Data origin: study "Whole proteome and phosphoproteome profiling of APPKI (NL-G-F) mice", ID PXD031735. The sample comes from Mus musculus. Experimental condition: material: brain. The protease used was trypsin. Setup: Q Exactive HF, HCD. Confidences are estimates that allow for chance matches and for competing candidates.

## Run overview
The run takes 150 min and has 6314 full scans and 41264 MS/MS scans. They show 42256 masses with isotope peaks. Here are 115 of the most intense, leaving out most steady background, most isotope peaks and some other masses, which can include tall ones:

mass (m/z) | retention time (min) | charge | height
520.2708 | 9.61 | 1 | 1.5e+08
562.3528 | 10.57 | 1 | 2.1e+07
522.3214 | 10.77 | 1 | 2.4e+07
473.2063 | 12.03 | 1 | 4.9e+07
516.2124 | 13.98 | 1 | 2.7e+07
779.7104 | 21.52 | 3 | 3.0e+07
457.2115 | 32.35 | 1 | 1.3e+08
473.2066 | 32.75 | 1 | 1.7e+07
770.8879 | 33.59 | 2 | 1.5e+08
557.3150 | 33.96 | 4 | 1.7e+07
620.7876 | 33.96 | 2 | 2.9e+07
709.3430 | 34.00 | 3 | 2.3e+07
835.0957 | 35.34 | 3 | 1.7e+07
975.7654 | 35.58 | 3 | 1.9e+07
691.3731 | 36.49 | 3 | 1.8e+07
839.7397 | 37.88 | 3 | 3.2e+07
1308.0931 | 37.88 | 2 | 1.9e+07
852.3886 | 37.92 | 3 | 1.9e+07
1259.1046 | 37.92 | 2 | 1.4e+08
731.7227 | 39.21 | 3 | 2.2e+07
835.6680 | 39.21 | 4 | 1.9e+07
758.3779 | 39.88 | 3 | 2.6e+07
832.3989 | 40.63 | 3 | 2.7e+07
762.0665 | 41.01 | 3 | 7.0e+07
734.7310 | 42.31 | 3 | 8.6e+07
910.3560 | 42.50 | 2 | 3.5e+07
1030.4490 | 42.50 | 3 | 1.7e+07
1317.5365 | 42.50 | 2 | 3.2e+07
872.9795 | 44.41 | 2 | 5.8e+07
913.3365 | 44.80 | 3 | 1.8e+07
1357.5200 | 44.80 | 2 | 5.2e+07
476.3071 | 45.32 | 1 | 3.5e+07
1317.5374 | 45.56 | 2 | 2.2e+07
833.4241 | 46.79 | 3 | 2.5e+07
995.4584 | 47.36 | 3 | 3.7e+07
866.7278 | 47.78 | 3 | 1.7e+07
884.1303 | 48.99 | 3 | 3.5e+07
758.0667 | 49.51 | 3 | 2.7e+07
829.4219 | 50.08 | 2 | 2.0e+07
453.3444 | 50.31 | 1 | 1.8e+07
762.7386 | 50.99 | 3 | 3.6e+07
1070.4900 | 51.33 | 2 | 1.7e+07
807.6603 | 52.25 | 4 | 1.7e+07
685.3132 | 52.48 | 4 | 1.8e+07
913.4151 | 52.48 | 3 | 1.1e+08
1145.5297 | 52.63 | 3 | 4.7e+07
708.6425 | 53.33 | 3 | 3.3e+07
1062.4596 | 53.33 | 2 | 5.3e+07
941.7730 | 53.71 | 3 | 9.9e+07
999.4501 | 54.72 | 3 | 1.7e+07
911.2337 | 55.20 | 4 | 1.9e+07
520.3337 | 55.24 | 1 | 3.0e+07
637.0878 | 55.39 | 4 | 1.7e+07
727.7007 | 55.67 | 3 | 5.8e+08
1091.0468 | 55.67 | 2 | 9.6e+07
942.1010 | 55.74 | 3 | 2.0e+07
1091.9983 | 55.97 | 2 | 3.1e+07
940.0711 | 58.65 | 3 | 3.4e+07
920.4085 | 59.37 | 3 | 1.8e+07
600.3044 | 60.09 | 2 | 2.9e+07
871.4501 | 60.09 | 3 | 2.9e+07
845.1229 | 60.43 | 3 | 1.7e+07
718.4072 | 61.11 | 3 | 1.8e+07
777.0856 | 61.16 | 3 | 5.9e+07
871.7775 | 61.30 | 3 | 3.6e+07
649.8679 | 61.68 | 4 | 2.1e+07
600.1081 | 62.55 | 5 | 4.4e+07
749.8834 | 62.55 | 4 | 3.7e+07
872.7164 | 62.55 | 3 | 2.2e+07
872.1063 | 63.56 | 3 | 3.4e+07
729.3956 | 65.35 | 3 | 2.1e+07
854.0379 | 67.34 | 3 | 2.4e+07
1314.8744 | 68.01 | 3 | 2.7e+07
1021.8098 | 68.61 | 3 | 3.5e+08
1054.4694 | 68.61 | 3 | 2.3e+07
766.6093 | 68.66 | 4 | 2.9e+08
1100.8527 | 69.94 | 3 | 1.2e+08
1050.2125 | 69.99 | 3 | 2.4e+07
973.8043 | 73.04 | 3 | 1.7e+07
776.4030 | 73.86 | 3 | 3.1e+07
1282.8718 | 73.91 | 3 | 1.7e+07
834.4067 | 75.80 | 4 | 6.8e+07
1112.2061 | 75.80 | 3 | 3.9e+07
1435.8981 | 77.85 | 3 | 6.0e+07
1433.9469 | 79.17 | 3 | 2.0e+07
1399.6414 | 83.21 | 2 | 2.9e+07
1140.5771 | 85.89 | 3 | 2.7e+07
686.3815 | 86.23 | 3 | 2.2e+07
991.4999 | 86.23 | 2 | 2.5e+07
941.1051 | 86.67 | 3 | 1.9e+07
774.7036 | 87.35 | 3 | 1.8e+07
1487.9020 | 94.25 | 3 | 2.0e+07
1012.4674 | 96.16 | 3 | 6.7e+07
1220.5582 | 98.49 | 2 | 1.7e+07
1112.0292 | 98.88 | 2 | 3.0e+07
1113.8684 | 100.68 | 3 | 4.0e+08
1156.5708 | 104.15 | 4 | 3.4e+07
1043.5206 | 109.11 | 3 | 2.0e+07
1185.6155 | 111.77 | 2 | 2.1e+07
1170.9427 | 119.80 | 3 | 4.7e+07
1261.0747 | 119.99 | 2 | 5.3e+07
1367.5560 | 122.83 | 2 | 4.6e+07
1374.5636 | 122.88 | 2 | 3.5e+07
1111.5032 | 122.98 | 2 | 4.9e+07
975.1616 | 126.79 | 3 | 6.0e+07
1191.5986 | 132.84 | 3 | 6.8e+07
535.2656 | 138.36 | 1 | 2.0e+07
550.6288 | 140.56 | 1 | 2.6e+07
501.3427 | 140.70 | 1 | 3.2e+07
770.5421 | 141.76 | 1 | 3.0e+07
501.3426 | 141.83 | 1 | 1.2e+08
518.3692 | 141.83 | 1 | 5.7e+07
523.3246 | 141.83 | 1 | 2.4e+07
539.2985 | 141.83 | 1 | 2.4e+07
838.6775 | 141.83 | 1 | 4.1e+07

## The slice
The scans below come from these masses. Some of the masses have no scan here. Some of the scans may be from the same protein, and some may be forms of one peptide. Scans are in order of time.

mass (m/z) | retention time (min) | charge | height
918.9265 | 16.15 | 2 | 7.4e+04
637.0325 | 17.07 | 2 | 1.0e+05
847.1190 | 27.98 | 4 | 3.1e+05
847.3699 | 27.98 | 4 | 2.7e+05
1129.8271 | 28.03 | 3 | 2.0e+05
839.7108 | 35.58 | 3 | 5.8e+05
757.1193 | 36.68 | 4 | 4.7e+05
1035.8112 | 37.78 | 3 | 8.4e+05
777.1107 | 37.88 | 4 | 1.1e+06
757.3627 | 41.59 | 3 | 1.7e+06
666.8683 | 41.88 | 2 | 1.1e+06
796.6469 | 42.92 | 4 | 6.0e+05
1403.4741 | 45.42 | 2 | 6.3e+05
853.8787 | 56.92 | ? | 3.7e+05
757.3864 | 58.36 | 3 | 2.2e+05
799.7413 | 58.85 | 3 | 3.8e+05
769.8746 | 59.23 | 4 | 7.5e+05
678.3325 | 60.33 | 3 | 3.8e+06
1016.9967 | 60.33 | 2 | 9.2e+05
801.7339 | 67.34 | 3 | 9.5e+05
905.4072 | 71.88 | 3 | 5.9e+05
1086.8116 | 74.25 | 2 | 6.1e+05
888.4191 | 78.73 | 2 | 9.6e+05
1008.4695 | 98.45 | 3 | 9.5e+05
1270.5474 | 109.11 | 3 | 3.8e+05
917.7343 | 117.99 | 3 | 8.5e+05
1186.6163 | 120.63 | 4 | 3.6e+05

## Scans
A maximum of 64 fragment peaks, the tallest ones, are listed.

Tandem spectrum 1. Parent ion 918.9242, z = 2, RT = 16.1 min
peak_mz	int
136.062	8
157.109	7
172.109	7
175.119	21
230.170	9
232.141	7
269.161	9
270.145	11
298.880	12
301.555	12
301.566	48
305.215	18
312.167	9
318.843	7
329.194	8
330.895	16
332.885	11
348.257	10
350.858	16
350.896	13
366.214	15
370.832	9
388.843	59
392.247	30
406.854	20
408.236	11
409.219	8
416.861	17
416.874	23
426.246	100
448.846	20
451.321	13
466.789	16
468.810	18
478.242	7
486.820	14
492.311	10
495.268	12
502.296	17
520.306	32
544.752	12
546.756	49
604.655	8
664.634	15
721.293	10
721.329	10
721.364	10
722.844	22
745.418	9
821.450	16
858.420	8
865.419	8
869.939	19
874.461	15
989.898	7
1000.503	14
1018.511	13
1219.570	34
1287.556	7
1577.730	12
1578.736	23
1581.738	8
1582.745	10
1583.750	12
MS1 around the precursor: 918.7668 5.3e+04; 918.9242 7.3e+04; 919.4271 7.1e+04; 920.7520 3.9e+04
Fragment assignments: 175.119 (y1 +R) | 232.141 (y2 +G) | 329.194 (y3 +P) | 426.246 (y4 +P) | 392.247 (b1 +[+304.2071]-S) | 520.306 (b2 +Q) | 745.418 (b5 +PGA) | 874.461 (b6 +E) | 1018.511 (b8 +GS) | 157.109 (y1-H2O) | 312.167 (y3-NH3) | 408.236 (y4-H2O) | 409.219 (y4-NH3) | 495.268 (y5-H3PO4) | 721.364 (y7-H3PO4) | 865.419 (y9-H3PO4) | 1219.570 (y13-H3PO4) | 502.296 (b2-H2O) | 1000.503 (b8-H2O) | 492.311 (a2) | 869.939 (prec-H3PO4^2) | 305.215 (whole tag)
Peptide call: [+304.2071]-SQPGAEGSPES[+79.9663]PPGR (secure, 99%)
Source protein: Muscarinic acetylcholine receptor M1 (Chrm1, P12657)

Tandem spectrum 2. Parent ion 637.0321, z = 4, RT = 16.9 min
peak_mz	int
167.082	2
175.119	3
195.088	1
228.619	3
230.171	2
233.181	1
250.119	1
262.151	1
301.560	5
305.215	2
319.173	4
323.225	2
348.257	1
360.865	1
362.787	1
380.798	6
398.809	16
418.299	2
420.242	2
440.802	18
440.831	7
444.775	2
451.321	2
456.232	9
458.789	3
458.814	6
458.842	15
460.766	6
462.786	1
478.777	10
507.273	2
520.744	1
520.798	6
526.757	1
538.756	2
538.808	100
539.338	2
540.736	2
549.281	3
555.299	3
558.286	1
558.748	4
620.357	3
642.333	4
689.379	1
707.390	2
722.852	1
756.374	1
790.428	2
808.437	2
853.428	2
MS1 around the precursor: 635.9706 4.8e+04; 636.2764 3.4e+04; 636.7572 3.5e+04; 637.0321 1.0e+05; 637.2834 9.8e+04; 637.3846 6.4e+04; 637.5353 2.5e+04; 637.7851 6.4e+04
Fragment assignments: 175.119 (y1 +R) | 262.151 (y2 +S) | 319.173 (y3 +G) | 456.232 (y4 +H) | 228.619 (y4^2) | 555.299 (y5 +V) | 642.333 (y6 +S) | 756.374 (y7 +N) | 853.428 (y8 +P) | 420.242 (b1 +[+304.2071]-D) | 507.273 (b2 +S) | 620.357 (b3 +L) | 707.390 (b4 +S) | 808.437 (b5 +T) | 689.379 (b4-H2O) | 790.428 (b5-H2O) | 558.286 (b8-H3PO4^2) | 305.215 (whole tag)
Peptide call: [+304.2071]-DSLSTHTS[+79.9663]PSQS[+79.9663]PNSVHGSR (uncertain, 60%); or [+304.2071]-DSLSTHT[+79.9663]SPSQS[+79.9663]PNSVHGSR (outside chance, 15%); or [+304.2071]-DSLSTHTS[+79.9663]PS[+79.9663]QSPNSVHGSR (outside chance, 10%)
Too few site-determining ions to place the modification firmly.
Source protein: Rabenosyn-5 (Rbsn, Q80Y56)

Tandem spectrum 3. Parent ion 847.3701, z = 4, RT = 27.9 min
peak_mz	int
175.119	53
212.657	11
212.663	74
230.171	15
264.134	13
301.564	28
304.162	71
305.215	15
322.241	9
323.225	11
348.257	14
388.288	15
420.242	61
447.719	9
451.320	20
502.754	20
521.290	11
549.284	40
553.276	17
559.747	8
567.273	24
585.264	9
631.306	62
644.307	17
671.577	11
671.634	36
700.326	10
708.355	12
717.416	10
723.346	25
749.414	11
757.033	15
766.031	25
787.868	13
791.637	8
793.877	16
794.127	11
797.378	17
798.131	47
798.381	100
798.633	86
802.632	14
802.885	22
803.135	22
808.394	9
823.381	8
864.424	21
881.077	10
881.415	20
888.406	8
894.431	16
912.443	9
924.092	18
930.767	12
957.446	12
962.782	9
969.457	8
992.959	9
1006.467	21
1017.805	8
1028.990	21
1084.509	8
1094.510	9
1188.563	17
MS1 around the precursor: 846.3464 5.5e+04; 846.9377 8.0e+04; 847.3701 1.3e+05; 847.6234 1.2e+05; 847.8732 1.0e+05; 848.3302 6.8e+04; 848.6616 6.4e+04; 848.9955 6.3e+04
Fragment assignments: 175.119 (y1 +R) | 304.162 (y2 +E) | 631.306 (y5 +PTE) | 420.242 (b1 +[+304.2071]-D) | 549.284 (b2 +E) | 502.754 (b6^2) | 567.273 (b7^2 +E) | 723.346 (b10^2 +PSQ) | 787.868 (b11^2 +E) | 823.381 (b12^2 +A) | 644.307 (b14^3 +ER) | 797.378 (y7-H3PO4) | 894.431 (y8-H3PO4) | 447.719 (y8-H3PO4^2) | 957.446 (b14-NH3^2) | 992.959 (b15-NH3^2) | 1084.509 (b17-H3PO4^2) | 521.290 (a2) | 585.264 (int. PSRDE) | 305.215 (whole tag) | 798.381 (y7-H3PO4 iso1)
Peptide call: [+304.2071]-DEPSRDEPSQEAERAPS[+79.9663]QPPS[+79.9663]PTEER picked at isotope +1 (probable, 95%)
Source protein: Gem-associated protein 5 (Gemin5, Q8BX17)

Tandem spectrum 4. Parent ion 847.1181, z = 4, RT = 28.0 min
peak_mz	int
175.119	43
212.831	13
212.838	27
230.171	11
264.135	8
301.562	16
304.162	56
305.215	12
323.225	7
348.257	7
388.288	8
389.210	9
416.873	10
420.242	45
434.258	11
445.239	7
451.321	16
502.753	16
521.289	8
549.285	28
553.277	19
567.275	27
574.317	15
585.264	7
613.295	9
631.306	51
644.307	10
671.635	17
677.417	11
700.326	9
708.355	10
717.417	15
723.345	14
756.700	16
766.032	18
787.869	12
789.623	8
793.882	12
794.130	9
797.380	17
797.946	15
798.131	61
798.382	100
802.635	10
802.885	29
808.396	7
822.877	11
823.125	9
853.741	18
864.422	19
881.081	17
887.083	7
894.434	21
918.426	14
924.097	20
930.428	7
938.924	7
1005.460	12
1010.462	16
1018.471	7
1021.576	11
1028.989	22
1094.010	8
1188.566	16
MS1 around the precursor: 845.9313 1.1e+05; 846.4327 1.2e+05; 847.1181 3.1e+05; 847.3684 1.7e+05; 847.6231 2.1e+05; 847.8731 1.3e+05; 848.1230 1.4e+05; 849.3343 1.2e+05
Fragment assignments: 175.119 (y1 +R) | 304.162 (y2 +E) | 631.306 (y5 +PTE) | 420.242 (b1 +[+304.2071]-D) | 549.285 (b2 +E) | 445.239 (b5^2 +PSR) | 502.753 (b6^2 +D) | 567.275 (b7^2 +E) | 723.345 (b10^2 +PSQ) | 787.869 (b11^2 +E) | 644.307 (b14^3 +AER) | 613.295 (y5-H2O) | 797.380 (y7-H3PO4) | 894.434 (y8-H3PO4) | 521.289 (a2) | 585.264 (int. PSRDE) | 305.215 (whole tag)
Peptide call: [+304.2071]-DEPSRDEPSQEAERAPS[+79.9663]QPPS[+79.9663]PTEER (secure, 98%)
Source protein: Gem-associated protein 5 (Gemin5, Q8BX17)

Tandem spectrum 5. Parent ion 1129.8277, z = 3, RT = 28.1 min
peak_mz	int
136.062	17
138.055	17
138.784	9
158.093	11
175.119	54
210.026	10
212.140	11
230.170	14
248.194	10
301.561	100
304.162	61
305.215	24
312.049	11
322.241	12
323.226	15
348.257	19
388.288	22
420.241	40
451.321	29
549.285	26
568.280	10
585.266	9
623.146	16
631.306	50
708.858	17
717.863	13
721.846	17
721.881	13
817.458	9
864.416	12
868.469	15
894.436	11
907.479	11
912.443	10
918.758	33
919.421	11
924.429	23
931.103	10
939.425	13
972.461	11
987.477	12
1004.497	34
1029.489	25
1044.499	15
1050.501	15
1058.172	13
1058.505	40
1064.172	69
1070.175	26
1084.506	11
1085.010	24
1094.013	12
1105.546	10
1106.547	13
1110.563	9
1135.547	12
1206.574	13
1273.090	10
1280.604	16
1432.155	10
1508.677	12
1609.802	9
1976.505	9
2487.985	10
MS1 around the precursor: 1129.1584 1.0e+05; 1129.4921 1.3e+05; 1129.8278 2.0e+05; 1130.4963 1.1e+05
Fragment assignments: 175.119 (y1 +R) | 304.162 (y2 +E) | 631.306 (y5 +PTE) | 420.241 (b1 +[+304.2071]-D) | 549.285 (b2 +E) | 1004.497 (b6) | 158.093 (y1-NH3) | 894.436 (y8-H3PO4) | 1206.574 (y11-H3PO4) | 987.477 (b6-NH3) | 1084.506 (b17-H3PO4^2) | 585.266 (int. PSRDE) | 305.215 (whole tag) | 1085.010 (b17-H3PO4^2 iso1)
Peptide call: [+304.2071]-DEPSRDEPS[+79.9663]QEAERAPSQPPS[+79.9663]PTEER picked at isotope +2 (favoured, 70%); or [+304.2071]-DEPSRDEPS[+79.9663]QEAERAPS[+79.9663]QPPSPTEER picked at isotope +2 (outside chance, 15%)
Too few site-determining ions to place the modification firmly.
Source protein: Gem-associated protein 5 (Gemin5, Q8BX17)

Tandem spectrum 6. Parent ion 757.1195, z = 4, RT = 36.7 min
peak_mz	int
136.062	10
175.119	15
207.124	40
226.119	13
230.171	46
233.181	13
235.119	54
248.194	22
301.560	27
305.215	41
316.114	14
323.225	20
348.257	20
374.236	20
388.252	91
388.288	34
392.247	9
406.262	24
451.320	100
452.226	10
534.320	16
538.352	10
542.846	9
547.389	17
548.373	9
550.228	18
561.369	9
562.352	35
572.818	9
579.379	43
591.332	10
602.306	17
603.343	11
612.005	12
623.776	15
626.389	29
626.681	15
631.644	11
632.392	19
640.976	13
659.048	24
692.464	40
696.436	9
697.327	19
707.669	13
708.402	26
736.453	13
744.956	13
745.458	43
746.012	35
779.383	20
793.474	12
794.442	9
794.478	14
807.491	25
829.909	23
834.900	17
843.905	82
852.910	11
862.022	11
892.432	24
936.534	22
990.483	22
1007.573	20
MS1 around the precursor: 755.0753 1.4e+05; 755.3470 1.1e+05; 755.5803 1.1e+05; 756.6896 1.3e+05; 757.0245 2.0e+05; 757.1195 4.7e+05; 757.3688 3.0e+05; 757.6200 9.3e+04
Fragment assignments: 451.320 (y1 +K[+304.2071]) | 579.379 (y2 +Q) | 692.464 (y3 +L) | 807.491 (y4 +D) | 936.534 (y5 +E) | 1007.573 (y6 +A) | 572.818 (y7^2 +H) | 406.262 (b1 +[+304.2071]-T) | 534.320 (b2 +Q) | 561.369 (y2-H2O) | 562.352 (y2-NH3) | 603.343 (b3-H3PO4) | 990.483 (b7-H3PO4) | 602.306 (b9-H3PO4^2) | 779.383 (b12-H3PO4^2) | 843.905 (b13-H3PO4^2) | 892.432 (b14-H3PO4^2) | 316.114 (int. AED) | 550.228 (int. PHAED) | 305.215 (whole tag)
Peptide call: [+304.2071]-TQS[+79.9663]SGQDGRPQEEPHAEDLQK[+304.2071] (favoured, 70%); or [+304.2071]-TQSS[+79.9663]GQDGRPQEEPHAEDLQK[+304.2071] (outside chance, 25%)
Too few site-determining ions to place the modification firmly.
Source protein: Phosphatidylinositol 4-phosphate 5-kinase type-1 gamma (Pip5k1c, O70161)

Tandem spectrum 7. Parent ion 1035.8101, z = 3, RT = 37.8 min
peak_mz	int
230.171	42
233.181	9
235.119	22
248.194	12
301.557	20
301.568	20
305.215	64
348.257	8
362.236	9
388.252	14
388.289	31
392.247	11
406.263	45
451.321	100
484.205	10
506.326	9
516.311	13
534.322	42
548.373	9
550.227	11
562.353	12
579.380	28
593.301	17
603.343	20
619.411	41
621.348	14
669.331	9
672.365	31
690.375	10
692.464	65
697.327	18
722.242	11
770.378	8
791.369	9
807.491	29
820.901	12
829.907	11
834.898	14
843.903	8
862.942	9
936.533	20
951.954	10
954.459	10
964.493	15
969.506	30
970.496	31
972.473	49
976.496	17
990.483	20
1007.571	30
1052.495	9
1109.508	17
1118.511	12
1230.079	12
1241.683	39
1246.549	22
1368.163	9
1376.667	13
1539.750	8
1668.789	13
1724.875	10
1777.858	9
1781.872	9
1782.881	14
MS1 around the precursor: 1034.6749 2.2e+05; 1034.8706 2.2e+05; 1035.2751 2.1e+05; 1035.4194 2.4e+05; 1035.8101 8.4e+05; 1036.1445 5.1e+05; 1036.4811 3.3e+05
Fragment assignments: 451.321 (y1 +K[+304.2071]) | 579.380 (y2 +Q) | 692.464 (y3 +L) | 807.491 (y4 +D) | 936.533 (y5 +E) | 1007.571 (y6 +A) | 1241.683 (y8 +PH) | 621.348 (y8^2) | 1724.875 (y12) | 862.942 (y12^2) | 969.506 (y14^2 +GR) | 406.263 (b1 +[+304.2071]-T) | 534.322 (b2 +Q) | 562.353 (y2-NH3) | 516.311 (b2-H2O) | 603.343 (b3-H3PO4) | 506.326 (a2) | 484.205 (int. PQEE) | 550.227 (int. PHAED) | 305.215 (whole tag)
Peptide call: [+304.2071]-TQS[+79.9663]S[+79.9663]GQDGRPQEEPHAEDLQK[+304.2071] (secure, 98%)
Source protein: Phosphatidylinositol 4-phosphate 5-kinase type-1 gamma (Pip5k1c, O70161)

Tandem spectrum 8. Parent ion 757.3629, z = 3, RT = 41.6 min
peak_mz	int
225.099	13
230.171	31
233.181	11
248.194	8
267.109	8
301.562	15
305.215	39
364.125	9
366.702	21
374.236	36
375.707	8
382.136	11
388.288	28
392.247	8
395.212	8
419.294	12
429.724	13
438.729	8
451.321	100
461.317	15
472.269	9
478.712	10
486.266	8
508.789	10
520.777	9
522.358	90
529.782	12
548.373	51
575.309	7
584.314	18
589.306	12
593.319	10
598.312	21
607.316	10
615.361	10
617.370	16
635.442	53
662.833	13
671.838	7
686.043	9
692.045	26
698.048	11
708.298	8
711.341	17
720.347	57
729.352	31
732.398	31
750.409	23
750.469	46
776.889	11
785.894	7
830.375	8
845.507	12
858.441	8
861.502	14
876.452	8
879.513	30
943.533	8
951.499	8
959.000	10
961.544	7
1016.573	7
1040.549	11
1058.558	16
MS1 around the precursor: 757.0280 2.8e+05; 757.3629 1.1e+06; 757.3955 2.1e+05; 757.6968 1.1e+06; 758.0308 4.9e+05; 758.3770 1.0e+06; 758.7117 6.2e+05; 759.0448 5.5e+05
Fragment assignments: 451.321 (y1 +K[+304.2071]) | 522.358 (y2 +A) | 635.442 (y3 +L) | 750.469 (y4 +D) | 879.513 (y5 +E) | 1016.573 (y6 +H) | 508.789 (y6^2) | 461.317 (b1 +[+304.2071]-R) | 830.375 (b4 +SS[+79.9663]D) | 861.502 (y5-H2O) | 617.370 (b3-H3PO4) | 732.398 (b4-H3PO4) | 366.702 (b4-H3PO4^2) | 395.212 (b5-H3PO4^2) | 876.452 (b6-H3PO4) | 438.729 (b6-H3PO4^2) | 478.712 (b6-H2O^2) | 364.125 (int. HED-H2O) | 382.136 (int. HED) | 305.215 (whole tag)
Peptide call: [+304.2071]-RSS[+79.9663]DGSLS[+79.9663]HEDLAK[+304.2071] (uncertain, 50%); or [+304.2071]-RS[+79.9663]SDGSLS[+79.9663]HEDLAK[+304.2071] (outside chance, 35%); or [+304.2071]-RSSDGS[+79.9663]LS[+79.9663]HEDLAK[+304.2071] (outside chance, 5%)
Too few site-determining ions to place the modification firmly.
Source protein: Liprin-alpha 1 (Ppfia1, B8QI33)

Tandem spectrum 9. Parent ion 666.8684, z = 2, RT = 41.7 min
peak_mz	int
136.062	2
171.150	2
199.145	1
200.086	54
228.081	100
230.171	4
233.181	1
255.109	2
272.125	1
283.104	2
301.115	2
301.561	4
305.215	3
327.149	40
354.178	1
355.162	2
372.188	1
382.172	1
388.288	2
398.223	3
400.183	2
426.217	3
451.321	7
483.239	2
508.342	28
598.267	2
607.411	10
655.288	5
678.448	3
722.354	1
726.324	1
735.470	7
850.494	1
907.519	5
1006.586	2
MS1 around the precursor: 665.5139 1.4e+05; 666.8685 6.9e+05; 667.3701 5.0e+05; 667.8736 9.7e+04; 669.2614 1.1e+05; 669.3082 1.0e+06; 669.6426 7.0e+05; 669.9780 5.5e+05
Fragment assignments: no ion series assigned
Peptide call: unassigned

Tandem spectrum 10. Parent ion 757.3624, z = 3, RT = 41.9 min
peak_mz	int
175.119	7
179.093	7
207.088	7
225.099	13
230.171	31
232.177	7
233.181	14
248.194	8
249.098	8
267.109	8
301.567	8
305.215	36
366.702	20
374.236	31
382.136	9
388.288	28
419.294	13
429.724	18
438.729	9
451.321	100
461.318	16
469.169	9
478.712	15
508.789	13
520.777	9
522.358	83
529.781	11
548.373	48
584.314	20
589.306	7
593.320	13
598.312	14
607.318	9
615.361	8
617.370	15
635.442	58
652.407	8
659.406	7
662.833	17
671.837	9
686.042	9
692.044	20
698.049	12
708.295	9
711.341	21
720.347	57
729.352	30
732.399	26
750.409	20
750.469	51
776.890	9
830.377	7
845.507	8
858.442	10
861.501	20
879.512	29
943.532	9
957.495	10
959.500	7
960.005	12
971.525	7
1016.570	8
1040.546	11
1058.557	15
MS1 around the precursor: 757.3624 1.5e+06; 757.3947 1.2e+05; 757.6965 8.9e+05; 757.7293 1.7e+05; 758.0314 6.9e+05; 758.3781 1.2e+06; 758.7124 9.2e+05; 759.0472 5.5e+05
Fragment assignments: 451.321 (y1 +K[+304.2071]) | 522.358 (y2 +A) | 635.442 (y3 +L) | 750.469 (y4 +D) | 879.512 (y5 +E) | 1016.570 (y6 +H) | 508.789 (y6^2) | 461.318 (b1 +[+304.2071]-R) | 830.377 (b4 +SS[+79.9663]D) | 861.501 (y5-H2O) | 617.370 (b3-H3PO4) | 732.399 (b4-H3PO4) | 366.702 (b4-H3PO4^2) | 478.712 (b6-H3PO4^2) | 382.136 (int. HED) | 469.169 (int. SHED) | 305.215 (whole tag)
Peptide call: [+304.2071]-RSS[+79.9663]DGS[+79.9663]LSHEDLAK[+304.2071] (uncertain, 45%); or [+304.2071]-RS[+79.9663]SDGS[+79.9663]LSHEDLAK[+304.2071] (outside chance, 30%); or [+304.2071]-RSS[+79.9663]DGSLS[+79.9663]HEDLAK[+304.2071] (outside chance, 15%); or [+304.2071]-RS[+79.9663]SDGSLS[+79.9663]HEDLAK[+304.2071] (outside chance, 10%)
Too few site-determining ions to place the modification firmly.
Source protein: Liprin-alpha 1 (Ppfia1, B8QI33)

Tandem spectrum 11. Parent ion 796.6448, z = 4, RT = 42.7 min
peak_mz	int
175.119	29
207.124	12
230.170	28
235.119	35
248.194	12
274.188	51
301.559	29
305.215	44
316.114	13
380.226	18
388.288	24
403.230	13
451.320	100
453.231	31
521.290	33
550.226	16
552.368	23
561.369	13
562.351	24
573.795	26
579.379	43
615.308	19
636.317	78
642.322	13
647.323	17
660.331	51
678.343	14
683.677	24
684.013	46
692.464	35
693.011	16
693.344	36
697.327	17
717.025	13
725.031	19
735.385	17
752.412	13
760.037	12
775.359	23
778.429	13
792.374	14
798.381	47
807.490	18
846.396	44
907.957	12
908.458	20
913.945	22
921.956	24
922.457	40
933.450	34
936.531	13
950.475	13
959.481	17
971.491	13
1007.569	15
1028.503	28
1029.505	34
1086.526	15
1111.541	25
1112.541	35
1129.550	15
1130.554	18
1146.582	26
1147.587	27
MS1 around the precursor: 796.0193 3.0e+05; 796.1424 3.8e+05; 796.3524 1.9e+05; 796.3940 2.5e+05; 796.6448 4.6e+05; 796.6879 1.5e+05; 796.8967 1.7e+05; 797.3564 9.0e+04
Fragment assignments: 451.320 (y1 +K[+304.2071]) | 579.379 (y2 +Q) | 692.464 (y3 +L) | 807.490 (y4 +D) | 936.531 (y5 +E) | 1007.569 (y6 +A) | 561.369 (y2-H2O) | 562.351 (y2-NH3) | 380.226 (b4-H3PO4^2) | 1146.582 (b8-H3PO4) | 573.795 (b8-H3PO4^2) | 921.956 (b14-H3PO4^2) | 316.114 (int. AED) | 550.226 (int. PHAED) | 305.215 (whole tag) | 922.457 (b14-H3PO4^2 iso1) | 1147.587 (b8-H3PO4 iso1)
Peptide call: [+304.2071]-RTQS[+79.9663]SGQDGRPQEEPHAEDLQK[+304.2071] picked at isotope +2 (uncertain, 55%); or [+304.2071]-RT[+79.9663]QSSGQDGRPQEEPHAEDLQK[+304.2071] picked at isotope +2 (outside chance, 25%); or [+304.2071]-RTQSS[+79.9663]GQDGRPQEEPHAEDLQK[+304.2071] picked at isotope +2 (outside chance, 5%)
Too few site-determining ions to place the modification firmly.
Source protein: Phosphatidylinositol 4-phosphate 5-kinase type-1 gamma (Pip5k1c, O70161)

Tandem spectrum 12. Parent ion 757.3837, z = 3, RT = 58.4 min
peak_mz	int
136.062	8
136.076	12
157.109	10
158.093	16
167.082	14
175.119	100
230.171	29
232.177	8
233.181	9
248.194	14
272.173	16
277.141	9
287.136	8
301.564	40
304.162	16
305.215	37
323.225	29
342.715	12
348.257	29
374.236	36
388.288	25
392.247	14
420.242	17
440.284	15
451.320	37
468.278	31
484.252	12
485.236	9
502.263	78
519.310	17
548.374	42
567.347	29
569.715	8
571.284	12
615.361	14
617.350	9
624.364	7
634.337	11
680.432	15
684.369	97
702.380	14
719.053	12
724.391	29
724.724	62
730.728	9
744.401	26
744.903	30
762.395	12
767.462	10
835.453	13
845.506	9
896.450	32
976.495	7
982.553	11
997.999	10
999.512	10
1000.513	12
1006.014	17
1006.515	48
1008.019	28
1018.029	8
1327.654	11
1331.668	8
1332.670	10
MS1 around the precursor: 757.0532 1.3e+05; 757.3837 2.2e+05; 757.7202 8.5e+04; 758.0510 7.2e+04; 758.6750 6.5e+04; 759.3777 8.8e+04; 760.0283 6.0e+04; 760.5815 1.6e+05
Fragment assignments: 175.119 (y1 +R) | 304.162 (y2 +E) | 502.263 (y4 +PT) | 468.278 (b1 +[+304.2071]-Y) | 567.347 (b2 +V) | 680.432 (b3 +L) | 767.462 (b4 +S) | 982.553 (b6 +SQ) | 744.401 (b10^2) | 157.109 (y1-H2O) | 158.093 (y1-NH3) | 287.136 (y2-NH3) | 484.252 (y4-H2O) | 485.236 (y4-NH3) | 571.284 (y5-H3PO4) | 684.369 (y6-H3PO4) | 896.450 (y8-H3PO4) | 835.453 (b12-H3PO4^2) | 440.284 (a1) | 724.391 (prec-H3PO4^3) | 136.076 (imm. Y) | 305.215 (whole tag) | 724.724 (prec-H3PO4^3 iso1) | 744.903 (b10^2 iso1)
Peptide call: [+304.2071]-YVLSSQHRPDIS[+79.9663]PTER picked at isotope +1 (secure, 99%)
Source protein: Afadin (Afdn, Q9QZQ1)

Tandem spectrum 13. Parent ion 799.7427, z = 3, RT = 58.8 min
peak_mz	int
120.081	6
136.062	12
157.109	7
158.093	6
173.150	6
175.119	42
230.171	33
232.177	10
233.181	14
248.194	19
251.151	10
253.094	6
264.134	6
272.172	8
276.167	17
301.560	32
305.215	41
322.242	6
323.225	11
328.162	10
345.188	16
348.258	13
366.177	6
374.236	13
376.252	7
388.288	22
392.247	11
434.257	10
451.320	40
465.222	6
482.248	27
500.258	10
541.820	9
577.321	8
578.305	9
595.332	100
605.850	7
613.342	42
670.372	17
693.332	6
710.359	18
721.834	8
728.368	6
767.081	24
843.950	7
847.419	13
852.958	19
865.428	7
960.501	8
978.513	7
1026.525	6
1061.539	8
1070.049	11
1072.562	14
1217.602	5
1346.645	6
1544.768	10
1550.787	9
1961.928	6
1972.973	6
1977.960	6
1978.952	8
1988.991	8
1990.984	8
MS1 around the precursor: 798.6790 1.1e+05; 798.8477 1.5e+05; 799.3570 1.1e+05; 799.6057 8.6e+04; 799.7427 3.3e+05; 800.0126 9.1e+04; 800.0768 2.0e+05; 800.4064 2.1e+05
Fragment assignments: 175.119 (y1 +R) | 276.167 (y2 +T) | 392.247 (b1 +[+304.2071]-S) | 541.820 (b4^2 +K[+304.2071]EE) | 605.850 (b5^2 +Q) | 670.372 (b6^2 +E) | 852.958 (b9^2 +LHD) | 157.109 (y1-H2O) | 158.093 (y1-NH3) | 345.188 (y3-H3PO4) | 482.248 (y4-H3PO4) | 595.332 (y5-H3PO4) | 710.359 (y6-H3PO4) | 847.419 (y7-H3PO4) | 960.501 (y8-H3PO4) | 1217.602 (y10-H3PO4) | 1346.645 (y11-H3PO4) | 843.950 (b9-H2O^2) | 767.081 (prec-H3PO4^3) | 366.177 (int. LHD) | 305.215 (whole tag)
Peptide call: [+304.2071]-SK[+304.2071]EEQELHDIHS[+79.9663]TR (probable, 95%)
Source protein: Neuronal membrane glycoprotein M6-a (Gpm6a, P35802)

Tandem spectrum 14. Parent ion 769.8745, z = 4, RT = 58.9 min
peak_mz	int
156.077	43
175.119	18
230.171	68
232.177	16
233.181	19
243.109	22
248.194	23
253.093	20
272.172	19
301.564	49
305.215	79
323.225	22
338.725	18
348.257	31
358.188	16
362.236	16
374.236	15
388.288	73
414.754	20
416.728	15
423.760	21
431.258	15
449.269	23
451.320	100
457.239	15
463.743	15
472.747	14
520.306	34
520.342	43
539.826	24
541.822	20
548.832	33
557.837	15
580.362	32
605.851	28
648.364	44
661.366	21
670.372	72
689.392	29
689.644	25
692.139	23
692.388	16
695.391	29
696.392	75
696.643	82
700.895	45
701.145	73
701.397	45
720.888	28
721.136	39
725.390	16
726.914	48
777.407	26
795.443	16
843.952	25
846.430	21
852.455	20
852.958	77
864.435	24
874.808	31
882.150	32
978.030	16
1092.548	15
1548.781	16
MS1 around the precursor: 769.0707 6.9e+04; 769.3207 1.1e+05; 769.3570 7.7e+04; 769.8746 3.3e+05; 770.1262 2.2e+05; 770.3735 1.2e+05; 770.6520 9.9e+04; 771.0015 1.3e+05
Compared with scan 13, this peptide measures about 679.26 Da heavier. Recurring here: scan 13's b4^2, b5^2, b6^2 and b9^2.
Fragment assignments: 451.320 (y1 +K[+304.2071]) | 541.822 (b4^2) | 605.851 (b5^2 +Q) | 670.372 (b6^2 +E) | 726.914 (b7^2 +L) | 795.443 (b8^2 +H) | 852.958 (b9^2 +D) | 978.030 (b11^2 +IH) | 520.342 (y2-H3PO4) | 338.725 (y3-H3PO4^2) | 661.366 (b6-H2O^2) | 843.952 (b9-H2O^2) | 305.215 (whole tag)
Peptide call: [+304.2071]-SK[+304.2071]EEQELHDIHS[+79.9663]T[+79.9663]RS[+79.9663]K[+304.2071] (favoured, 75%)
Source protein: Neuronal membrane glycoprotein M6-a (Gpm6a, P35802), if the peptide is right

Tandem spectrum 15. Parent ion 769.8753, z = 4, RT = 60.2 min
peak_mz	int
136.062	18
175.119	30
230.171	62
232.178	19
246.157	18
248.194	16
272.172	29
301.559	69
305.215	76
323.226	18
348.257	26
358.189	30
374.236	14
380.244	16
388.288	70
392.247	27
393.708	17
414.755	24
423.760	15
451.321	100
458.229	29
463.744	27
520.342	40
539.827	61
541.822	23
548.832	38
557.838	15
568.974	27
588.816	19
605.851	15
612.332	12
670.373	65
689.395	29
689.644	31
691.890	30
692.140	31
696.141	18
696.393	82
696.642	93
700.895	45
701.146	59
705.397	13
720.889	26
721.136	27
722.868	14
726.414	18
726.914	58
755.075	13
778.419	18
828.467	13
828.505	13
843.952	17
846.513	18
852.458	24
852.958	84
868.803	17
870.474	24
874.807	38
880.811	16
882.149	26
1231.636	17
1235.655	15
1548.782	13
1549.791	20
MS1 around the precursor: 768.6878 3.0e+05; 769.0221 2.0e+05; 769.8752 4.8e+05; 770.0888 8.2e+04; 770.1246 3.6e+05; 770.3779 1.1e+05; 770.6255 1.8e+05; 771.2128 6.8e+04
Against scan 13, the neutral mass is about 679.27 Da heavier. The peaks in common include that scan's b1, b4^2, b5^2, b6^2 and b9^2.
Fragment assignments: 451.321 (y1 +K[+304.2071]) | 392.247 (b1 +[+304.2071]-S) | 541.822 (b4^2 +K[+304.2071]EE) | 605.851 (b5^2 +Q) | 670.373 (b6^2 +E) | 726.914 (b7^2 +L) | 852.958 (b9^2 +HD) | 568.974 (b9^3) | 520.342 (y2-H3PO4) | 843.952 (b9-H2O^2) | 305.215 (whole tag)
Peptide call: [+304.2071]-SK[+304.2071]EEQELHDIHS[+79.9663]T[+79.9663]RS[+79.9663]K[+304.2071] (probable, 90%)
Source protein: Neuronal membrane glycoprotein M6-a (Gpm6a, P35802)

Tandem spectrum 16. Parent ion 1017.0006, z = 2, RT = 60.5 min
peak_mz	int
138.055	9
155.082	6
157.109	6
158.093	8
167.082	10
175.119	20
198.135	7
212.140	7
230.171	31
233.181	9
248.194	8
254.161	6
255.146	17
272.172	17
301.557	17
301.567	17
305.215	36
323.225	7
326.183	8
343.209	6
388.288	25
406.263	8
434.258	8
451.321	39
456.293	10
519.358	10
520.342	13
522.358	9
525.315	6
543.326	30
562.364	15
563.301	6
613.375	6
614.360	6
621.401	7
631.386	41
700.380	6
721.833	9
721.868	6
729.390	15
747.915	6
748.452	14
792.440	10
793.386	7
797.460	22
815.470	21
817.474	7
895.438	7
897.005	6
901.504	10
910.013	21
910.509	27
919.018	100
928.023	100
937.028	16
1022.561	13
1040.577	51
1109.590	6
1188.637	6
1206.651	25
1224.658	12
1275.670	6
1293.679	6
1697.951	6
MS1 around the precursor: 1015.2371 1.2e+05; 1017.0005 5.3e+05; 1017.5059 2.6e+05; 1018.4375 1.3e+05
Fragment assignments: 175.119 (y1 +R) | 272.172 (y2 +P) | 343.209 (y3 +A) | 456.293 (y4 +L) | 543.326 (y5 +S) | 729.390 (y7 +GE) | 1040.577 (y10 +PTL) | 406.263 (b1 +[+304.2071]-T) | 562.364 (b2 +R) | 157.109 (y1-H2O) | 158.093 (y1-NH3) | 254.161 (y2-H2O) | 255.146 (y2-NH3) | 326.183 (y3-NH3) | 525.315 (y5-H2O) | 1022.561 (y10-H2O) | 1109.590 (y11-H3PO4) | 1206.651 (y12-H3PO4) | 631.386 (b3-H3PO4) | 895.438 (b5-H3PO4) | 305.215 (whole tag)
Peptide call: [+304.2071]-TRS[+79.9663]PS[+79.9663]PTLGESLAPR (probable, 85%)
Source protein: Pleckstrin homology-like domain family B member 1 (Phldb1, Q6PDH0)

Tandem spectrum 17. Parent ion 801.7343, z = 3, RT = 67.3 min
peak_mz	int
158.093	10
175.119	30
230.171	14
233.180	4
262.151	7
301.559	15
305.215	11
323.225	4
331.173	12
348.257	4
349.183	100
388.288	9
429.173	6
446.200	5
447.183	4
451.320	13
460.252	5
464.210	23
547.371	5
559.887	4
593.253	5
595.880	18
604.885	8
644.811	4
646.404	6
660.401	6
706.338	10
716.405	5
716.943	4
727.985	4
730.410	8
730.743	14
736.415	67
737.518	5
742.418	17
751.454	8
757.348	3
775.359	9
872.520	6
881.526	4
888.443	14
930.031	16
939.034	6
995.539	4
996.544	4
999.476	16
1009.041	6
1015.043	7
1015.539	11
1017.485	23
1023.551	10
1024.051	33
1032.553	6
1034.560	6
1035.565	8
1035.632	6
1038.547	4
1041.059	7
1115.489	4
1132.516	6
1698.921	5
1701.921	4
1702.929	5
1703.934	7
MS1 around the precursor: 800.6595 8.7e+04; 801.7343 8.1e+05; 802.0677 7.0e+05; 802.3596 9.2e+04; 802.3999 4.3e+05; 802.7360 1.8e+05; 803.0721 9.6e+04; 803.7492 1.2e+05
Fragment assignments: 175.119 (y1 +R) | 262.151 (y2 +S) | 349.183 (y3 +S) | 464.210 (y4 +D) | 593.253 (y5 +E) | 706.338 (y6 +L) | 737.518 (b1 +[+304.2071]-K[+304.2071]) | 158.093 (y1-NH3) | 331.173 (y3-H2O) | 446.200 (y4-H2O) | 447.183 (y4-NH3) | 775.359 (y7-H3PO4) | 888.443 (y8-H3PO4) | 1017.485 (y9-H3PO4) | 1132.516 (y10-H3PO4) | 644.811 (y11-H3PO4^2) | 595.880 (b5-H3PO4^2) | 660.401 (b6-H3PO4^2) | 716.943 (b7-H3PO4^2) | 305.215 (whole tag)
Peptide call: [+304.2071]-K[+304.2071]IS[+79.9663]RDELS[+79.9663]LEDSSR (secure, 99%)
Source protein: Stromal interaction molecule 2 (Stim2, P83093)

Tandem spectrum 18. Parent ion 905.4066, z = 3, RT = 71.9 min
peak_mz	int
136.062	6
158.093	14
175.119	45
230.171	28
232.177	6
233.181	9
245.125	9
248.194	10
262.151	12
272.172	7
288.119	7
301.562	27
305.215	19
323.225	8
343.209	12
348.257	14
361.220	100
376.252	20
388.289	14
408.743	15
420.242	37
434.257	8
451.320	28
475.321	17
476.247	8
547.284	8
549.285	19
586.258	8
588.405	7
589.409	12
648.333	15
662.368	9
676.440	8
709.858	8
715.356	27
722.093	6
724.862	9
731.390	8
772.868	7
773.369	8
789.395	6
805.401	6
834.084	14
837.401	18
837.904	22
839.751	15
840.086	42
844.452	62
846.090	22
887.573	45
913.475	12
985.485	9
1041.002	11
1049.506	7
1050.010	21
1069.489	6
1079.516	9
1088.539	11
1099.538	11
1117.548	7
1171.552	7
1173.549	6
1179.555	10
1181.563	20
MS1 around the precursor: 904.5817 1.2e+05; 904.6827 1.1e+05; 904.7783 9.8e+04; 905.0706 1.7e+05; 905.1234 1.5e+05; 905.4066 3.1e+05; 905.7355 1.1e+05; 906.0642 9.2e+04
Fragment assignments: 175.119 (y1 +R) | 262.151 (y2 +S) | 361.220 (y3 +V) | 476.247 (y4 +D) | 547.284 (y5 +A) | 648.333 (y6 +T) | 844.452 (y8 +PV) | 420.242 (b1 +[+304.2071]-D) | 549.285 (b2 +E) | 662.368 (b3 +L) | 158.093 (y1-NH3) | 245.125 (y2-NH3) | 343.209 (y3-H2O) | 913.475 (y9-H3PO4) | 1099.538 (y11-H3PO4) | 715.356 (y14-H3PO4^2) | 772.868 (y15-H3PO4^2) | 731.390 (b4-H3PO4) | 1088.539 (b7-H3PO4) | 709.858 (b10-H3PO4^2) | 288.119 (int. TAD) | 305.215 (whole tag) | 773.369 (y15-H3PO4^2 iso1)
Peptide call: [+304.2071]-DELS[+79.9663]LEDSSRGES[+79.9663]PVTADVSR picked at isotope +1 (probable, 90%)
Source protein: Stromal interaction molecule 2 (Stim2, P83093)

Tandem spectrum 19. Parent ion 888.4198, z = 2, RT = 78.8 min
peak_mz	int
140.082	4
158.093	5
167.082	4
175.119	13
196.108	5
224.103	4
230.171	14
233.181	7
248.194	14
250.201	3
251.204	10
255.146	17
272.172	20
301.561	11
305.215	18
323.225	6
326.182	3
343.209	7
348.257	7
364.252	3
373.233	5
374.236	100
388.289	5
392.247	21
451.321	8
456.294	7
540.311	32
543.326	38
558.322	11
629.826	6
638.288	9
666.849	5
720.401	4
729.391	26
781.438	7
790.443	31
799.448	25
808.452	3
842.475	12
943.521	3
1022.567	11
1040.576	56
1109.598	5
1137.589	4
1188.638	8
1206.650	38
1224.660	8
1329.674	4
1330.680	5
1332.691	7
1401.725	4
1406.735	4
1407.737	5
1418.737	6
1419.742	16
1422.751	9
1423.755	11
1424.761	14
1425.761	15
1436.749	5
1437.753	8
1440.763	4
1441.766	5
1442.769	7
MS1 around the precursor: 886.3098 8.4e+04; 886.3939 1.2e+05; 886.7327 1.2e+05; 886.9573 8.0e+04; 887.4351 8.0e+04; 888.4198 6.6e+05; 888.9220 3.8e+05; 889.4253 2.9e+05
Relative to scan 16, this peptide measures about 257.16 Da lighter. Shared peaks include that scan's y1, y2, y3, y4, y5, y7 and y10.
Fragment assignments: 175.119 (y1 +R) | 272.172 (y2 +P) | 343.209 (y3 +A) | 456.294 (y4 +L) | 543.326 (y5 +S) | 729.391 (y7 +GE) | 842.475 (y8 +L) | 943.521 (y9 +T) | 1040.576 (y10 +P) | 158.093 (y1-NH3) | 255.146 (y2-NH3) | 326.182 (y3-NH3) | 1022.567 (y10-H2O) | 1109.598 (y11-H3PO4) | 1206.650 (y12-H3PO4) | 638.288 (b3-H3PO4) | 305.215 (whole tag)
Peptide call: [+304.2071]-S[+79.9663]PS[+79.9663]PTLGESLAPR (secure, 99%)
Source protein: Pleckstrin homology-like domain family B member 1 (Phldb1, Q6PDH0)

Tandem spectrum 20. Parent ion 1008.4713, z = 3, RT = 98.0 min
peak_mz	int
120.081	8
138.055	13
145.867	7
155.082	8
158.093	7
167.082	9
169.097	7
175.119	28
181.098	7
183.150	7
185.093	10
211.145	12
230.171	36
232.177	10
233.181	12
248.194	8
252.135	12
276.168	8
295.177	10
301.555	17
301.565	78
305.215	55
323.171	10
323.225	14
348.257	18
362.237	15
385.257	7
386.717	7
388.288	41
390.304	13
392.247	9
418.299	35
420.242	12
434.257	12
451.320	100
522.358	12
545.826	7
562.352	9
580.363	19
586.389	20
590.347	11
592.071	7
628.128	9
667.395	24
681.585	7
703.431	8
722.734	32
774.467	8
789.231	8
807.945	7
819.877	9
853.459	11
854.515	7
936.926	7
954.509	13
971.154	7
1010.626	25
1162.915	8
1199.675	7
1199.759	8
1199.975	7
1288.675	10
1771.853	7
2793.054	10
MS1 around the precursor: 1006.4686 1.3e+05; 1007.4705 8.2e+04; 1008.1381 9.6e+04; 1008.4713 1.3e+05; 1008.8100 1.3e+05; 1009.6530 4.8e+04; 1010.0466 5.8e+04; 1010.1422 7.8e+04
Fragment assignments: no ion series assigned
Peptide call: no confident match

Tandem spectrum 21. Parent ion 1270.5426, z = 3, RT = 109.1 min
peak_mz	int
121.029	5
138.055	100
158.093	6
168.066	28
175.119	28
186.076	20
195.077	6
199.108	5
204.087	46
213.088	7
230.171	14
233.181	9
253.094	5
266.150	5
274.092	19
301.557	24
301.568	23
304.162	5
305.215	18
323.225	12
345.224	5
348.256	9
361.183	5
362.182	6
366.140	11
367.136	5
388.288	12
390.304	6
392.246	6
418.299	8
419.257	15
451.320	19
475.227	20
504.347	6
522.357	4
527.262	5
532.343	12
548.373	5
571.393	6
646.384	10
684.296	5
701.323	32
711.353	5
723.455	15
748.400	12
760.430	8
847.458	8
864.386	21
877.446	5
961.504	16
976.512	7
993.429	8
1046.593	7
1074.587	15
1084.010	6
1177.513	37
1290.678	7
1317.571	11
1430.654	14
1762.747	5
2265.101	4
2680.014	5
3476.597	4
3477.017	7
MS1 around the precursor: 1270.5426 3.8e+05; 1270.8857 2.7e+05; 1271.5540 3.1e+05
Fragment assignments: 175.119 (y1 +R) | 304.162 (y2 +E) | 361.183 (y3 +G) | 475.227 (y4 +N) | 701.323 (y6 +PE) | 864.386 (y7 +Y) | 993.429 (y8 +E) | 1177.513 (y10 +PS) | 419.257 (b1 +[+304.2071]-N) | 532.343 (b2 +L) | 646.384 (b3 +N) | 760.430 (b4 +N) | 847.458 (b5 +S) | 961.504 (b6 +N) | 1074.587 (b7 +L) | 158.093 (y1-NH3) | 684.296 (y6-NH3) | 1317.571 (y12-H3PO4) | 1430.654 (y13-H3PO4) | 1290.678 (b9-H3PO4) | 504.347 (a2) | 1046.593 (a7) | 367.136 (int. NHD) | 305.215 (whole tag)
Peptide call: [+304.2071]-NLNNSNLFS[+79.9663]PVNHDSEDLAS[+79.9663]PSEYPENGER (favoured, 75%); or [+304.2071]-NLNNSNLFSPVNHDS[+79.9663]EDLAS[+79.9663]PSEYPENGER (outside chance, 15%)
Too few site-determining ions to place the modification firmly.
Source protein: Nuclear pore complex protein Nup98-Nup96 (Nup98, Q6PFD9)

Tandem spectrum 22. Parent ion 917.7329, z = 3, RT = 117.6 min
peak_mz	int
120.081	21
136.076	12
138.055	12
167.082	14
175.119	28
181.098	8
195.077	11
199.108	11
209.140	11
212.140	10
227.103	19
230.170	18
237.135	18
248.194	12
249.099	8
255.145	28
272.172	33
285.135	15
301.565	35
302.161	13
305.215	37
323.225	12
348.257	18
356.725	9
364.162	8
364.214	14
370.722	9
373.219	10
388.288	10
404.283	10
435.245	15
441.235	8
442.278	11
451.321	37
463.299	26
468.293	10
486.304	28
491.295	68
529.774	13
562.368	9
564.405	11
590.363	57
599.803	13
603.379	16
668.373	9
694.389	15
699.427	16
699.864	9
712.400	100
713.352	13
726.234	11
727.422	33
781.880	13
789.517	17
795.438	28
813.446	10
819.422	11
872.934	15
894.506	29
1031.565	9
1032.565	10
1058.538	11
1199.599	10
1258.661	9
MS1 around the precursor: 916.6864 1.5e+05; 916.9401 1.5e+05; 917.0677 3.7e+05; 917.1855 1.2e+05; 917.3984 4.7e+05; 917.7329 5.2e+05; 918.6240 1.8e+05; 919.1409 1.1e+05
Fragment assignments: no ion series assigned
Peptide call: no confident match

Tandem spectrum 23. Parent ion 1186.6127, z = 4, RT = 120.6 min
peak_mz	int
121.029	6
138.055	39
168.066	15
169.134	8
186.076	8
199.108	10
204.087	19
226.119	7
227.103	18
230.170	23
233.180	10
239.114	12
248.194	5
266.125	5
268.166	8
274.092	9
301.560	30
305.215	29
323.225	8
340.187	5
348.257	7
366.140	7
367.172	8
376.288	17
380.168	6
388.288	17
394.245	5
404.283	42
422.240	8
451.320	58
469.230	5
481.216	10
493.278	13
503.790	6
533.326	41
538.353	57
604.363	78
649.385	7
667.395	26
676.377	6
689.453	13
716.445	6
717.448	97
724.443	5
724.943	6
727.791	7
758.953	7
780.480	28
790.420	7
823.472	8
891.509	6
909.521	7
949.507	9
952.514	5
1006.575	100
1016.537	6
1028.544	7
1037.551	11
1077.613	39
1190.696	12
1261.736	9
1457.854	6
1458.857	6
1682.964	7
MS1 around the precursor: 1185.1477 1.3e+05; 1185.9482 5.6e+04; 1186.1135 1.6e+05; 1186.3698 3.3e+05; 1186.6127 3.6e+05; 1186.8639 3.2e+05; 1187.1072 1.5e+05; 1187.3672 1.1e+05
Fragment assignments: 451.320 (y1 +K[+304.2071]) | 538.353 (y2 +S) | 667.395 (y3 +E) | 780.480 (y4 +L) | 909.521 (y5 +E) | 1006.575 (y6 +P) | 503.790 (y6^2) | 1077.613 (y7 +A) | 1190.696 (y8 +I) | 1261.736 (y9 +A) | 1457.854 (y11 +PV) | 1682.964 (y14 +PAG) | 404.283 (b1 +[+304.2071]-V) | 533.326 (b2 +E) | 604.363 (b3 +A) | 717.448 (b4 +I) | 724.443 (b8^2) | 649.385 (y3-H2O) | 891.509 (y5-H2O) | 758.953 (b9-H3PO4^2) | 823.472 (b10-H3PO4^2) | 952.514 (b12-H3PO4^2) | 376.288 (a1) | 689.453 (a4) | 199.108 (int. PE-CO) | 226.119 (int. PAG) | 227.103 (int. PE) | 239.114 (int. TH) | 266.125 (int. HQ) | 268.166 (int. PVA) | 340.187 (int. PEL) | 367.172 (int. THQ) | 380.168 (int. HQN) | 422.240 (int. PAGPV) | 469.230 (int. PELE) | 481.216 (int. THQN) | 493.278 (int. PAGPVA) | 676.377 (int. PLVTHQ) | 305.215 (whole tag) | 724.943 (b8^2 iso1) | 1458.857 (y11 iso1)
Peptide call: [+304.2071]-VEAIPNSK[+304.2071]S[+79.9663]EEETS[+79.9663]PLVTHQNPAGPVAIAPELESK[+304.2071] picked at isotope +2 (uncertain, 50%); or [+304.2071]-VEAIPNS[+79.9663]K[+304.2071]SEEETS[+79.9663]PLVTHQNPAGPVAIAPELESK[+304.2071] picked at isotope +2 (outside chance, 15%); or [+304.2071]-VEAIPNSK[+304.2071]S[+79.9663]EEETSPLVT[+79.9663]HQNPAGPVAIAPELESK[+304.2071] picked at isotope +2 (outside chance, 10%); or [+304.2071]-VEAIPNSK[+304.2071]S[+79.9663]EEET[+79.9663]SPLVTHQNPAGPVAIAPELESK[+304.2071] picked at isotope +2 (outside chance, 10%)
Too few site-determining ions to place the modification firmly.
Source protein: Neutral amino acid transporter A (Slc1a4, O35874)

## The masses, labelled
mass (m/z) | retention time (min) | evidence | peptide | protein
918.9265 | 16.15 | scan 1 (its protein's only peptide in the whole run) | [+304.2071]-SQPGAEGSPES[+79.9663]PPGR | Chrm1 (rests on one peptide)
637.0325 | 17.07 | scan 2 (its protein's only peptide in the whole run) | [+304.2071]-DSLSTHTS[+79.9663]PSQS[+79.9663]PNSVHGSR (site uncertain) | Rbsn (rests on one peptide)
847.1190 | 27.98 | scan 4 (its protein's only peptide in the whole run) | [+304.2071]-DEPSRDEPSQEAERAPS[+79.9663]QPPS[+79.9663]PTEER | Gemin5 (rests on one peptide)
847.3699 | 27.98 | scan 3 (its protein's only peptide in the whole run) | [+304.2071]-DEPSRDEPSQEAERAPS[+79.9663]QPPS[+79.9663]PTEER picked at isotope +1 | Gemin5 (rests on one peptide)
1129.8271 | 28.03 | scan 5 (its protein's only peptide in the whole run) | [+304.2071]-DEPSRDEPS[+79.9663]QEAERAPSQPPS[+79.9663]PTEER picked at isotope +2 (site uncertain) | Gemin5 (rests on one peptide)
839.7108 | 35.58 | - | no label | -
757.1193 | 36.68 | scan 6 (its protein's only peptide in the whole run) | [+304.2071]-TQS[+79.9663]SGQDGRPQEEPHAEDLQK[+304.2071] (site uncertain) | Pip5k1c (rests on one peptide)
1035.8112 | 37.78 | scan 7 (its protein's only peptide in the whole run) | [+304.2071]-TQS[+79.9663]S[+79.9663]GQDGRPQEEPHAEDLQK[+304.2071] | Pip5k1c (rests on one peptide)
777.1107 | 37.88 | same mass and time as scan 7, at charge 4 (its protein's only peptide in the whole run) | [+304.2071]-TQS[+79.9663]S[+79.9663]GQDGRPQEEPHAEDLQK[+304.2071] | Pip5k1c (rests on one peptide)
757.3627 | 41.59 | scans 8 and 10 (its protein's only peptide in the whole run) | [+304.2071]-RSS[+79.9663]DGSLS[+79.9663]HEDLAK[+304.2071] (site uncertain) | Ppfia1 (rests on one peptide)
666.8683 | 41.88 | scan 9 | no label | -
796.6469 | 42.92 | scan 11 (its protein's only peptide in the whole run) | [+304.2071]-RTQS[+79.9663]SGQDGRPQEEPHAEDLQK[+304.2071] picked at isotope +2 (site uncertain) | Pip5k1c (rests on one peptide)
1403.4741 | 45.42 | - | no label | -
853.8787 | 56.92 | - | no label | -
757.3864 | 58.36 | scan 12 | [+304.2071]-YVLSSQHRPDIS[+79.9663]PTER picked at isotope +1 | Afdn
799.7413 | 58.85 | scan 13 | [+304.2071]-SK[+304.2071]EEQELHDIHS[+79.9663]TR | Gpm6a
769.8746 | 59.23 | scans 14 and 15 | [+304.2071]-SK[+304.2071]EEQELHDIHS[+79.9663]T[+79.9663]RS[+79.9663]K[+304.2071] | Gpm6a
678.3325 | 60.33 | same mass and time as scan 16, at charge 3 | [+304.2071]-TRS[+79.9663]PS[+79.9663]PTLGESLAPR | Phldb1
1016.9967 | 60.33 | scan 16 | [+304.2071]-TRS[+79.9663]PS[+79.9663]PTLGESLAPR | Phldb1
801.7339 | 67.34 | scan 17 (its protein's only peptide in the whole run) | [+304.2071]-K[+304.2071]IS[+79.9663]RDELS[+79.9663]LEDSSR | Stim2 (rests on one peptide)
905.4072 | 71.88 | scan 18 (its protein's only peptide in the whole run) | [+304.2071]-DELS[+79.9663]LEDSSRGES[+79.9663]PVTADVSR picked at isotope +1 | Stim2 (rests on one peptide)
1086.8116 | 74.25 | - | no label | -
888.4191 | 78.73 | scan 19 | [+304.2071]-S[+79.9663]PS[+79.9663]PTLGESLAPR | Phldb1
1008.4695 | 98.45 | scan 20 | no label | -
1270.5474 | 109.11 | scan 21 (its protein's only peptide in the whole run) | [+304.2071]-NLNNSNLFS[+79.9663]PVNHDSEDLAS[+79.9663]PSEYPENGER (site uncertain) | Nup98 (rests on one peptide)
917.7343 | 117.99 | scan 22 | no label | -
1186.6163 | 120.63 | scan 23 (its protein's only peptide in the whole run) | [+304.2071]-VEAIPNSK[+304.2071]S[+79.9663]EEETS[+79.9663]PLVTHQNPAGPVAIAPELESK[+304.2071] picked at isotope +2 (site uncertain) | Slc1a4 (rests on one peptide)

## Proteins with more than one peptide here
- Scans 6, 7 and 11: 2 peptides of Phosphatidylinositol 4-phosphate 5-kinase type-1 gamma (Pip5k1c, O70161). These scans cover residues 551-572 of its 661 residues.
- Scans 13 and 15: 2 peptides of Neuronal membrane glycoprotein M6-a (Gpm6a, P35802). These scans cover residues 256-271 of its 278 residues. Scan 14 may belong here too.
- Scans 16 and 19: 2 peptides of Pleckstrin homology-like domain family B member 1 (Phldb1, Q6PDH0). These scans cover residues 518-532 of its 1371 residues.
- Scans 17 and 18: 2 peptides of Stromal interaction molecule 2 (Stim2, P83093). These scans cover residues 624-648 of its 746 residues.